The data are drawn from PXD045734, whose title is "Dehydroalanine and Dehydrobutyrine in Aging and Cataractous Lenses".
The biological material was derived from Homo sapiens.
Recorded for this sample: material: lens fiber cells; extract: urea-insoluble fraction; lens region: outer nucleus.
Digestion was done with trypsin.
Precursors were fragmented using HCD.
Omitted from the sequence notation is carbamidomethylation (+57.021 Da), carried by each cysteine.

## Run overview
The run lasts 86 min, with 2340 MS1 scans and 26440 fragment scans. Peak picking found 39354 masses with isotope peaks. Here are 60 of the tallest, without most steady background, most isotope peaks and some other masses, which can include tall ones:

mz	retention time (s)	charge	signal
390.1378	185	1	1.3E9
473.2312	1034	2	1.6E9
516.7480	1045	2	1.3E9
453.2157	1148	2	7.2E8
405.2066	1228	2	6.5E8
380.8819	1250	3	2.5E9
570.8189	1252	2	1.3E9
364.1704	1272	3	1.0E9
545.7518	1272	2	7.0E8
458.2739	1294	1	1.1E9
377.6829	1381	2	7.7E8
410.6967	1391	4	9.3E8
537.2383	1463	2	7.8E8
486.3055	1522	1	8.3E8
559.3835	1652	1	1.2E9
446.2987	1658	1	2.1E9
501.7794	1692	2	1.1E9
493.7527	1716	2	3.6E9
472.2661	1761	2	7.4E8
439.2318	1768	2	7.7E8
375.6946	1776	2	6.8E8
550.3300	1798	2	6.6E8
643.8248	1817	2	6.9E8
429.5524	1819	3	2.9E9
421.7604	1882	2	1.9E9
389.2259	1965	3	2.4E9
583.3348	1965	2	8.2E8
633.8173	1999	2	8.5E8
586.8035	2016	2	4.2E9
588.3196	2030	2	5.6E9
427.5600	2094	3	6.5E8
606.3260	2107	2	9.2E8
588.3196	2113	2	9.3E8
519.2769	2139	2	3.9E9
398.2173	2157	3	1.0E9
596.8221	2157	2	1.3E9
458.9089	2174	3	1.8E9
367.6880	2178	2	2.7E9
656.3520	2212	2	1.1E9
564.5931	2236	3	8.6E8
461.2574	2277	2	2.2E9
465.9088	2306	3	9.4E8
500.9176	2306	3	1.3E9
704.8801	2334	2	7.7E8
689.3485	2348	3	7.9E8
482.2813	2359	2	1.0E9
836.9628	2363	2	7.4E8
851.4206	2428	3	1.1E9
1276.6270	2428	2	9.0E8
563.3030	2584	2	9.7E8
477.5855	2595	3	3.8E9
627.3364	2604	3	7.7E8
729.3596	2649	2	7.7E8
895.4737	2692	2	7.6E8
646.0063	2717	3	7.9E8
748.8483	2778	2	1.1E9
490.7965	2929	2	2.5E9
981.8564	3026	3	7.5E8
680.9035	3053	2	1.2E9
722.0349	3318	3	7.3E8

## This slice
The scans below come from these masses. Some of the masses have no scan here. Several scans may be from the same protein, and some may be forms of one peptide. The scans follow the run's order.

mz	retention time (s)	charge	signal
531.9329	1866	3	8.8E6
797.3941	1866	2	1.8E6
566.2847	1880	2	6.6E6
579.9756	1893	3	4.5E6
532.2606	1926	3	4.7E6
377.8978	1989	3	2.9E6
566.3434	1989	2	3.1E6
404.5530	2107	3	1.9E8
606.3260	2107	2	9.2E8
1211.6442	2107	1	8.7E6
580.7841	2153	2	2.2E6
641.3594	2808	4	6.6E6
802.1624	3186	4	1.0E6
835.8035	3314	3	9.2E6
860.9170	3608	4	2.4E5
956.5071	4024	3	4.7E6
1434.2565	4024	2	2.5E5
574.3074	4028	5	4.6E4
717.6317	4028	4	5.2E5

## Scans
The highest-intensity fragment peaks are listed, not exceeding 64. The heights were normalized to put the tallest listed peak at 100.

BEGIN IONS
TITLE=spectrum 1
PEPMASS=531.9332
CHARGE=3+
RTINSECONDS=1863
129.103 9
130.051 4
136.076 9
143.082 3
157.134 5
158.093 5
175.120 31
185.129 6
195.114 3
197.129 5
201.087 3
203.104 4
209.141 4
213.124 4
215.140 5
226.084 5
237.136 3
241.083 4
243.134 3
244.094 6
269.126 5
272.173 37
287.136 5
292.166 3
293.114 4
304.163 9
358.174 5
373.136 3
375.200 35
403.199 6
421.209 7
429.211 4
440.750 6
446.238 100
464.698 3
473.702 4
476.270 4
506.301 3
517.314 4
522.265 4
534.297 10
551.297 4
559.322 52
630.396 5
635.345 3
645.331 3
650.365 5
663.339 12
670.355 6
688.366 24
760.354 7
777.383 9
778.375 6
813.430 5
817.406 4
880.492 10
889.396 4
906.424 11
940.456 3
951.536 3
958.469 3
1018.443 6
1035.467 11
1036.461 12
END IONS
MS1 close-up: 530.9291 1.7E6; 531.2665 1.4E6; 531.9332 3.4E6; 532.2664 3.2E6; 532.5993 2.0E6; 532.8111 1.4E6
Top hit: KYELENEEIAAER
How sure: 0.99
What each peak is: immonium Y 136.076, AA internal 143.082, IA-CO internal 157.134, y1-NH3 158.093, y1 175.120, IA internal 185.129, AE internal 201.087, EL-CO internal 215.140, EN-H2O internal 226.084, EL internal 243.134, EN internal 244.094, y2-NH3 287.136, b2 292.166, YE internal 293.114, y2 304.163, y3-NH3 358.174, ENE internal 373.136, y3 375.200, b3-H2O 403.199, b3 421.209, y4-NH3 429.211, y4 446.238, a4 506.301, b4 534.297, y5 559.322, a5 635.345, b5-H2O 645.331, b5 663.339, y6-H2O 670.355, y6 688.366, b6-NH3 760.354, b6 777.383, y7 817.406, b7-NH3 889.396, b7 906.424, b8-NH3 1018.443, b8 1035.467

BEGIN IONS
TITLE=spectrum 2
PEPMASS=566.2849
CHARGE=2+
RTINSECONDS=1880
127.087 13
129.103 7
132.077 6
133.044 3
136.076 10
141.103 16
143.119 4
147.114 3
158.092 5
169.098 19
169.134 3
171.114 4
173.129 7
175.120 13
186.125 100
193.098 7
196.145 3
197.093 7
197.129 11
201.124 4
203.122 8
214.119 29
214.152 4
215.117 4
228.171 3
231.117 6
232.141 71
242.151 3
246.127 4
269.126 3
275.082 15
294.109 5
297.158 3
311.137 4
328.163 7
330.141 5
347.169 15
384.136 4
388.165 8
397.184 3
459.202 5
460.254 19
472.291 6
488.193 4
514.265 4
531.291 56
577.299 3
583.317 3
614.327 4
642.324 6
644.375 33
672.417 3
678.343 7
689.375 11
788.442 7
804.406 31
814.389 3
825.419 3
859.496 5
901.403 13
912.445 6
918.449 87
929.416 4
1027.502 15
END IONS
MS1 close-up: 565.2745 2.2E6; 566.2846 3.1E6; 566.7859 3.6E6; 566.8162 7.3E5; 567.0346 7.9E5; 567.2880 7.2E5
Top hit: NVNCLALDGR
How sure: 0.99
What each peak is: immonium C(cam) 133.044, y1-NH3 158.092, y1 175.120, a2 186.125, b2-NH3 197.093, b2 214.119, y2-NH3 215.117, y2 232.141, NC internal 275.082, b3-NH3 311.137, b3 328.163, y3-NH3 330.141, y3 347.169, NCL internal 388.165, NCLA internal 459.202, y4 460.254, b4 488.193, y5-NH3 514.265, y5 531.291, y6 644.375, y7 804.406, y8 918.449

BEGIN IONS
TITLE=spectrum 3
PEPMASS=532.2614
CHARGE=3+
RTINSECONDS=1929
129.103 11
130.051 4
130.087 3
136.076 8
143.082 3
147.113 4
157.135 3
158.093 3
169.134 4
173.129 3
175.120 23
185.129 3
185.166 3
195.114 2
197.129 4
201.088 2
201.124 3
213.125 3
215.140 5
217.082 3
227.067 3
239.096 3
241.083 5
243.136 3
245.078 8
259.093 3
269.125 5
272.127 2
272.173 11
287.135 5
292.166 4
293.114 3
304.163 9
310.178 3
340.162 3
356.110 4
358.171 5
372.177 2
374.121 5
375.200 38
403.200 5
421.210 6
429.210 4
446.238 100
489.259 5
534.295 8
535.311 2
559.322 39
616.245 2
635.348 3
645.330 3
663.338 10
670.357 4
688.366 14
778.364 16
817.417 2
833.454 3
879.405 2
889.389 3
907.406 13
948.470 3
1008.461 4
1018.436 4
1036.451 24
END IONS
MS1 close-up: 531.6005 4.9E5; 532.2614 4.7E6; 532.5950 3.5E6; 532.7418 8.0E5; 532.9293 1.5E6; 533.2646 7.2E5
Compared with scan 1, this peptide measures about 0.98 Da heavier. The peaks in common include that scan's b4, b5, y1, y2, y3, y4, y5 and y6. Shifted by that mass: that scan's b6 to 778.364, b7 to 907.406, b8 to 1036.451.
Top hit: KYELEN[+0.9840]EEIAAER
How sure: 0.99
What each peak is: immonium Y 136.076, AA internal 143.082, IA-CO internal 157.135, y1-NH3 158.093, y1 175.120, IA internal 185.129, AE internal 201.088, EL-CO internal 215.140, EN[+0.9840]-CO internal 217.082, EN[+0.9840]-H2O internal 227.067, EE-H2O internal 241.083, EL internal 243.136, EN[+0.9840] internal 245.078, EE internal 259.093, AAE internal 272.127, y2-NH3 287.135, b2 292.166, YE internal 293.114, y2 304.163, EN[+0.9840]E-H2O internal 356.110, y3-NH3 358.171, ELE internal 372.177, EN[+0.9840]E internal 374.121, y3 375.200, b3-H2O 403.200, b3 421.210, y4-NH3 429.210, y4 446.238, b4 534.295, y5 559.322, b5-H2O 645.330, b5 663.338, y6-H2O 670.357, y6 688.366, b6 778.364, b7 907.406, a8 1008.461, b8-H2O 1018.436, b8 1036.451

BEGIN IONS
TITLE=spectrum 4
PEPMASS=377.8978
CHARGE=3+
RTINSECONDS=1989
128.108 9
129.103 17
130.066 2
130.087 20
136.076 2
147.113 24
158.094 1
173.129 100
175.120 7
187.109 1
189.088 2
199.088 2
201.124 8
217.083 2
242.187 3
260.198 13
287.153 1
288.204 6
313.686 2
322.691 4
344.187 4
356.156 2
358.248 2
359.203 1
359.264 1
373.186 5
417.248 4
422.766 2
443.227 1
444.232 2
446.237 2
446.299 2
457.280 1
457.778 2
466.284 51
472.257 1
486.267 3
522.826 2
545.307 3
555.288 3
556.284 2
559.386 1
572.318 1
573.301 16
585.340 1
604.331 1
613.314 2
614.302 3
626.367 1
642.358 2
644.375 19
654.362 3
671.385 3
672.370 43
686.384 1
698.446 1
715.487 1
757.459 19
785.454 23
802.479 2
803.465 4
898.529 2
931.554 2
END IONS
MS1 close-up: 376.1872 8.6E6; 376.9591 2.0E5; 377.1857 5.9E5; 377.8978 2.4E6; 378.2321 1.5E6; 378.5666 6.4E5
Top hit: SISERLSVLK
How sure: 0.99
What each peak is: y1-H2O 129.103, y1-NH3 130.087, y1 147.113, a2 173.129, SV internal 187.109, SE-CO internal 189.088, b2 201.124, SE internal 217.083, y2-H2O 242.187, y2 260.198, b5++ 287.153, y6++ 358.248, y3 359.264, SER internal 373.186, y7++ 422.766, y4 446.299, y8-H2O++ 457.280, y8-NH3++ 457.778, y8++ 466.284, ISER internal 486.267, y9++ 522.826, a5 545.307, b5-H2O 555.288, y5 559.386, b5 573.301, b6 686.384, y6 715.487, y8 931.554

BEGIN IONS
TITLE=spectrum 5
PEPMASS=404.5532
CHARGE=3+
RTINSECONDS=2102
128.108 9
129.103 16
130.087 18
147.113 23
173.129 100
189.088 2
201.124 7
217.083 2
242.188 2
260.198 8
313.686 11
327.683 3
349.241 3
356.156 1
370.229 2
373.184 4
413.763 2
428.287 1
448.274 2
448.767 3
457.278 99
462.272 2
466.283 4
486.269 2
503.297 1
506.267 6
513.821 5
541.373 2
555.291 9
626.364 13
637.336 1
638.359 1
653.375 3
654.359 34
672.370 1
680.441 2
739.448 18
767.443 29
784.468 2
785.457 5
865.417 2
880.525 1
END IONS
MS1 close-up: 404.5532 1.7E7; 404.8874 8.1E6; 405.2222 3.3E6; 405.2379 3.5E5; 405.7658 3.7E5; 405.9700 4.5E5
Against scan 4, the neutral mass is about 79.97 Da heavier. The peaks in common include that scan's b2, y1 and y2. Moved by the same mass, divided by the ion's charge: scan 4's y8++ to 506.267.
Top hit: SISERLS[+79.9663]VLK
How sure: 0.90
What each peak is: y1-H2O 129.103, y1-NH3 130.087, y1 147.113, a2 173.129, SE-CO internal 189.088, b2 201.124, SE internal 217.083, y2-H2O 242.188, y2 260.198, y6-H3PO4++ 349.241, SER internal 373.184, y7-H3PO4++ 413.763, y4-H3PO4 428.287, y8-H3PO4++ 457.278, ISER internal 486.269, y8++ 506.267, y9-H3PO4++ 513.821, y5-H3PO4 541.373, b5-H2O 555.291

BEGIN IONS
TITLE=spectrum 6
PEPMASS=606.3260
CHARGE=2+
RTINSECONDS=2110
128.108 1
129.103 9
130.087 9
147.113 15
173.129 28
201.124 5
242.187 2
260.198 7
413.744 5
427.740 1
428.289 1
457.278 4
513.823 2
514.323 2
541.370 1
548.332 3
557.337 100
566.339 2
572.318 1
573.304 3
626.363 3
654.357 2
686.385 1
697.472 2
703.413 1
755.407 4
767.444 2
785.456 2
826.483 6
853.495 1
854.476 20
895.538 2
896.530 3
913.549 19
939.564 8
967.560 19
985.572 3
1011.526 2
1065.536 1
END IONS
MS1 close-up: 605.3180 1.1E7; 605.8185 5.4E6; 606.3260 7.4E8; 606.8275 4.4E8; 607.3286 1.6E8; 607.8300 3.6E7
The same neutral mass as scan 5, at another charge and at about the same time. Recurring here: that scan's b2, y1 and y2.
Top hit: SISERLS[+79.9663]VLK
How sure: 0.99
What each peak is: y1-H2O 129.103, y1-NH3 130.087, y1 147.113, a2 173.129, b2 201.124, y2-H2O 242.187, y2 260.198, b8-H3PO4++ 427.740, y4-H3PO4 428.289, y8-H3PO4++ 457.278, y9-H3PO4++ 513.823, y9-H3PO4++ M+1 514.323, y5-H3PO4 541.370, prec-H3PO4++ 557.337, b5 573.304, b6 686.385, y6-H3PO4 697.472, b7-H3PO4 755.407, b8-H3PO4 854.476, y8-H3PO4 913.549, b9-H3PO4 967.560, y8 1011.526, b9 1065.536

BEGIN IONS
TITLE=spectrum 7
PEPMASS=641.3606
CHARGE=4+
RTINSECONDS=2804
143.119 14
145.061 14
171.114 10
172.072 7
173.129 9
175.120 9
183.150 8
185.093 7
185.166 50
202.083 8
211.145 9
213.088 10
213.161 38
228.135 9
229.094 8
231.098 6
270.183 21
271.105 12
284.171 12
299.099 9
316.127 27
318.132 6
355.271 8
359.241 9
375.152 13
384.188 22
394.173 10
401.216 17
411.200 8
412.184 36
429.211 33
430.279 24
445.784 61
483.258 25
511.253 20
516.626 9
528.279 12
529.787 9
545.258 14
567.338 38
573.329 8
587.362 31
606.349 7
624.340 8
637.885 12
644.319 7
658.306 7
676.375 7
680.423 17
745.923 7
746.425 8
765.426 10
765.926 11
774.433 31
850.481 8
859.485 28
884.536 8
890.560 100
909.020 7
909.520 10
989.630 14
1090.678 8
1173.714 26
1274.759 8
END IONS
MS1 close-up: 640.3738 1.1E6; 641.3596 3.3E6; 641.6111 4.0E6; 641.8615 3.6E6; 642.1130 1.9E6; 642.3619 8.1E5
Top hit: not identified

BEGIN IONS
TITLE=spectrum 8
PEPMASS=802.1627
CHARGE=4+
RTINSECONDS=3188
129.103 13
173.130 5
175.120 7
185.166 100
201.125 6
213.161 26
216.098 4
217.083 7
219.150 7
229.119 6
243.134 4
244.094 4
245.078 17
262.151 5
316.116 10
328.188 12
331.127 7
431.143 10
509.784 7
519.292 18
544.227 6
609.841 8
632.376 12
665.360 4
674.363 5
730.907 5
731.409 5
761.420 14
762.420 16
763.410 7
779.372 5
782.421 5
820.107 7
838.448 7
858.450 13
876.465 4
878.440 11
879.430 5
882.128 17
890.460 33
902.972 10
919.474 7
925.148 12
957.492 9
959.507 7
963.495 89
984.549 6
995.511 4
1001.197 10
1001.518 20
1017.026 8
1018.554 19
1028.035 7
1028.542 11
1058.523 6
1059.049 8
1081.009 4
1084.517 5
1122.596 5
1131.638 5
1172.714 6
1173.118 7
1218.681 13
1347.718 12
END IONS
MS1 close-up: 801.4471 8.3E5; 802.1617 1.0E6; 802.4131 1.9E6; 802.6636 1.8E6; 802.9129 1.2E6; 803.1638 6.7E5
Top hit: none found

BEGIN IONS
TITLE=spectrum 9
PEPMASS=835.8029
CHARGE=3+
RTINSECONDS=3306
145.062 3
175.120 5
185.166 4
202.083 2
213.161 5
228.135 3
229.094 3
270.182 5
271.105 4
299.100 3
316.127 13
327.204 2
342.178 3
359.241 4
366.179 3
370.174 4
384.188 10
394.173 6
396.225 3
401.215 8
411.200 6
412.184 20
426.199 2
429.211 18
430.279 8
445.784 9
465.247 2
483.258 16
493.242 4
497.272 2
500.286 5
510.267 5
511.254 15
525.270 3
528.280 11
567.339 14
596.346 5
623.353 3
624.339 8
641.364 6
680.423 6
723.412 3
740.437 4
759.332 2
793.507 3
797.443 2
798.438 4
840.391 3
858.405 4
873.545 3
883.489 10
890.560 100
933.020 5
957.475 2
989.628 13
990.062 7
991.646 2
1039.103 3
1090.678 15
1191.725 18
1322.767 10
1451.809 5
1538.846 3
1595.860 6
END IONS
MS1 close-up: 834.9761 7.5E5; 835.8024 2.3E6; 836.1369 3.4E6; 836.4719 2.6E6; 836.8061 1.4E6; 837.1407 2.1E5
Top hit: SGGNLVLVGLGSEMTTVPLLHAAIR
How sure: 0.99
What each peak is: b2 145.062, y1 175.120, LV-CO internal 185.166, b3 202.083, LV internal 213.161, NL internal 228.135, GGN internal 229.094, LVG internal 270.182, b4-NH3 299.100, b4 316.127, NLV internal 327.204, GGNL internal 342.178, y3 359.241, a5 401.215, b5-H2O 411.200, b5-NH3 412.184, b5 429.211, y4 430.279, y8++ 445.784, a6 500.286, b6-H2O 510.267, b6-NH3 511.254, b6 528.280, y5 567.339, b7-H2O 623.353, b7-NH3 624.339, b7 641.364, y6 680.423, b8-NH3 723.412, b8 740.437, y7 793.507, y15++ 798.438, y17++ 883.489, y8 890.560, y18++ 933.020, y9 989.628, y20++ 1039.103, y10 1090.678, y11 1191.725, y12 1322.767, y13 1451.809, y14 1538.846, y15 1595.860

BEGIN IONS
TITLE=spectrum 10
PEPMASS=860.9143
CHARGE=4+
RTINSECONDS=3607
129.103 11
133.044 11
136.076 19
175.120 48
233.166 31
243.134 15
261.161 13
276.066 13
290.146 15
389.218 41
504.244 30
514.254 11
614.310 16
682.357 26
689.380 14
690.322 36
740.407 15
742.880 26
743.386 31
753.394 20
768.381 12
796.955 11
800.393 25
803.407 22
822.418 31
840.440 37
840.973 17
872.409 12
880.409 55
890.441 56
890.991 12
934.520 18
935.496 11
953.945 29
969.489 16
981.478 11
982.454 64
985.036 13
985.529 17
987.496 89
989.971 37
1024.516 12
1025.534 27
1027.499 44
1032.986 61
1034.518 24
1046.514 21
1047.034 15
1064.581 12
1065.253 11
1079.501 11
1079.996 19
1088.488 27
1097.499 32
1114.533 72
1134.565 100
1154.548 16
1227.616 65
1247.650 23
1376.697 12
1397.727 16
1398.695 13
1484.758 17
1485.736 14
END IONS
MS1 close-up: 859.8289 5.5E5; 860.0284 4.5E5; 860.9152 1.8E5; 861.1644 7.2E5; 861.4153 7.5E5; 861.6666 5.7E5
Top hit: KYNYIASFFIETGFCDSGILSHSLWDVDR
How sure: 0.99
What each peak is: immonium C(cam) 133.044, immonium Y 136.076, y1 175.120, FI-CO internal 233.166, IE internal 243.134, FI internal 261.161, CD internal 276.066, y2 290.146, y3 389.218, y4 504.244, y8++ 514.254, y10++ 614.310, b5 682.357, y5 690.322, y13++ 742.880, y13++ M+1 743.386, b6 753.394, y14++ 800.393, y6 803.407, b7-H2O 822.418, y15++ 880.409, y7 890.441, y16++ 953.945, b8-H2O 969.489, y17++ 982.454, b8 987.496, y8 1027.499, y18++ 1032.986, y19-H2O++ 1088.488, y19++ 1097.499, y9 1114.533, b9 1134.565, y10 1227.616, b10 1247.650, b11 1376.697, y12 1397.727, y13 1484.758

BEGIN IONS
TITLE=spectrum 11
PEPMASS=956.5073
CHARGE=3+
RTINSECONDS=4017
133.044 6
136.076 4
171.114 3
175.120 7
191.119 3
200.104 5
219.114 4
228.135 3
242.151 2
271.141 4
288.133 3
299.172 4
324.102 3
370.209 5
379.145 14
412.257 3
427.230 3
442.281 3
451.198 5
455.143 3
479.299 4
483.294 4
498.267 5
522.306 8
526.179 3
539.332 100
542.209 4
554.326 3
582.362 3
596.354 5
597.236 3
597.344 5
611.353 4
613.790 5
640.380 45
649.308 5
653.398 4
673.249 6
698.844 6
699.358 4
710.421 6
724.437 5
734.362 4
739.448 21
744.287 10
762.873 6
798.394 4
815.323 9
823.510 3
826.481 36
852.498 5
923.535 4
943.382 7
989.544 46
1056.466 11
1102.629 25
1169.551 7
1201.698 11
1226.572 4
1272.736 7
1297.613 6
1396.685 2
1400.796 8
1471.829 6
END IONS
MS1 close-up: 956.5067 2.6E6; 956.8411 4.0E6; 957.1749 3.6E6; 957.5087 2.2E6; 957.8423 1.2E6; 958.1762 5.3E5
Top hit: AFCYMAAQLLGAVAGAAVLYSVTPPAVR
How sure: 0.99
What each peak is: immonium C(cam) 133.044, immonium Y 136.076, LG internal 171.114, y1 175.120, a2 191.119, AQ internal 200.104, b2 219.114, GAV internal 228.135, QL internal 242.151, AAQ internal 271.141, GAVA internal 299.172, CY internal 324.102, b3 379.145, QLLG internal 412.257, y4 442.281, CYM internal 455.143, y5-NH3 522.306, CYMA internal 526.179, y5 539.332, b4 542.209, y6 640.380, b5 673.249, y7 739.448, b6 744.287, b7 815.323, y8 826.481, b8 943.382, y9 989.544, b9 1056.466, y10 1102.629, b10 1169.551, y11 1201.698, b11 1226.572, y12 1272.736, b12 1297.613, b13 1396.685, y14 1400.796, y15 1471.829

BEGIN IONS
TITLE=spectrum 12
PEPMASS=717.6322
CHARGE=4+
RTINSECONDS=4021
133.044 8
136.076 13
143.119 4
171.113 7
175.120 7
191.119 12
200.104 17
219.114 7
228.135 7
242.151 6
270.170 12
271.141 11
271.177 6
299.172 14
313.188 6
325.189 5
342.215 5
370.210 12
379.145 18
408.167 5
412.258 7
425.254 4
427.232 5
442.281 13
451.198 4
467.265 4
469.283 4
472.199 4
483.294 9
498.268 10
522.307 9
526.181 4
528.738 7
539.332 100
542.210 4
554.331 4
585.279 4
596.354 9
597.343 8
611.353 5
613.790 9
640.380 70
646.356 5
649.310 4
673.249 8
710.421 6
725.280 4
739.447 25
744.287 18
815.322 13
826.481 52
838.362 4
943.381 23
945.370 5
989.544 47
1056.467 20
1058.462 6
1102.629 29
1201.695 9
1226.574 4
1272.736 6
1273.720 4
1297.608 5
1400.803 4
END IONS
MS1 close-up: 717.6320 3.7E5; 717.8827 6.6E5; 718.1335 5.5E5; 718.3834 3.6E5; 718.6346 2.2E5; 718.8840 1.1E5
The same neutral mass as scan 11, in a different charge state and at about the same time. Shared peaks include scan 11's y6, y7, y8, y9, y10, y11, y12 and y14.
Top hit: AFCYMAAQLLGAVAGAAVLYSVTPPAVR
How sure: 0.99
What each peak is: immonium C(cam) 133.044, immonium Y 136.076, LG-CO internal 143.119, LG internal 171.113, y1 175.120, a2 191.119, AQ internal 200.104, b2 219.114, GAV internal 228.135, QL internal 242.151, y5++ 270.170, AAQ internal 271.141, GAVA internal 299.172, AQL internal 313.188, b3 379.145, QLLG internal 412.258, y4-NH3 425.254, y4 442.281, y5-NH3 522.307, CYMA internal 526.181, y5 539.332, b4 542.210, y6 640.380, b5 673.249, y7 739.447, b6 744.287, b7 815.322, y8 826.481, b8 943.381, y9 989.544, b9 1056.467, y10 1102.629, y11 1201.695, b11 1226.574, y12 1272.736, b12 1297.608, y14 1400.803

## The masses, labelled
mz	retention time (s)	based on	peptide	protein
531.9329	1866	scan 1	KYELENEEIAAER	LGSN
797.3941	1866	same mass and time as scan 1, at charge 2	KYELENEEIAAER	LGSN
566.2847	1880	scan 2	NVNCLALDGR	TP53I3
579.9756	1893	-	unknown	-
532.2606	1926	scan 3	KYELEN[+0.9840]EEIAAER	LGSN
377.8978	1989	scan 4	SISERLSVLK	MIP
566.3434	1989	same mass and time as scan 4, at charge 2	SISERLSVLK	MIP
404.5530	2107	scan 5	SISERLS[+79.9663]VLK	MIP
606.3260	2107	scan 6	SISERLS[+79.9663]VLK	MIP
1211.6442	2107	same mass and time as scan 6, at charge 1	SISERLS[+79.9663]VLK	MIP
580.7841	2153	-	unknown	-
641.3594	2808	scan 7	unknown	-
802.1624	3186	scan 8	unknown	-
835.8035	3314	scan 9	SGGNLVLVGLGSEMTTVPLLHAAIR	SORD
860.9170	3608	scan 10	KYNYIASFFIETGFCDSGILSHSLWDVDR	LGSN
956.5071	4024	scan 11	AFCYMAAQLLGAVAGAAVLYSVTPPAVR	MIP
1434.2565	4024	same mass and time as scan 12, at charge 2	AFCYMAAQLLGAVAGAAVLYSVTPPAVR	MIP
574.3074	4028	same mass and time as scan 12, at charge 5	AFCYMAAQLLGAVAGAAVLYSVTPPAVR	MIP
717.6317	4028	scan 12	AFCYMAAQLLGAVAGAAVLYSVTPPAVR	MIP

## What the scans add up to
- Scans 1, 3 and 10: 2 peptides of Lengsin (LGSN, Q5TDP6). These scans cover residues 295-323 and 489-501 of its 509 residues.
- Scans 4, 5, 6, 11 and 12: 2 peptides of Lens fiber major intrinsic protein (MIP, P30301). These scans cover residues 86-113 and 229-238 of its 263 residues.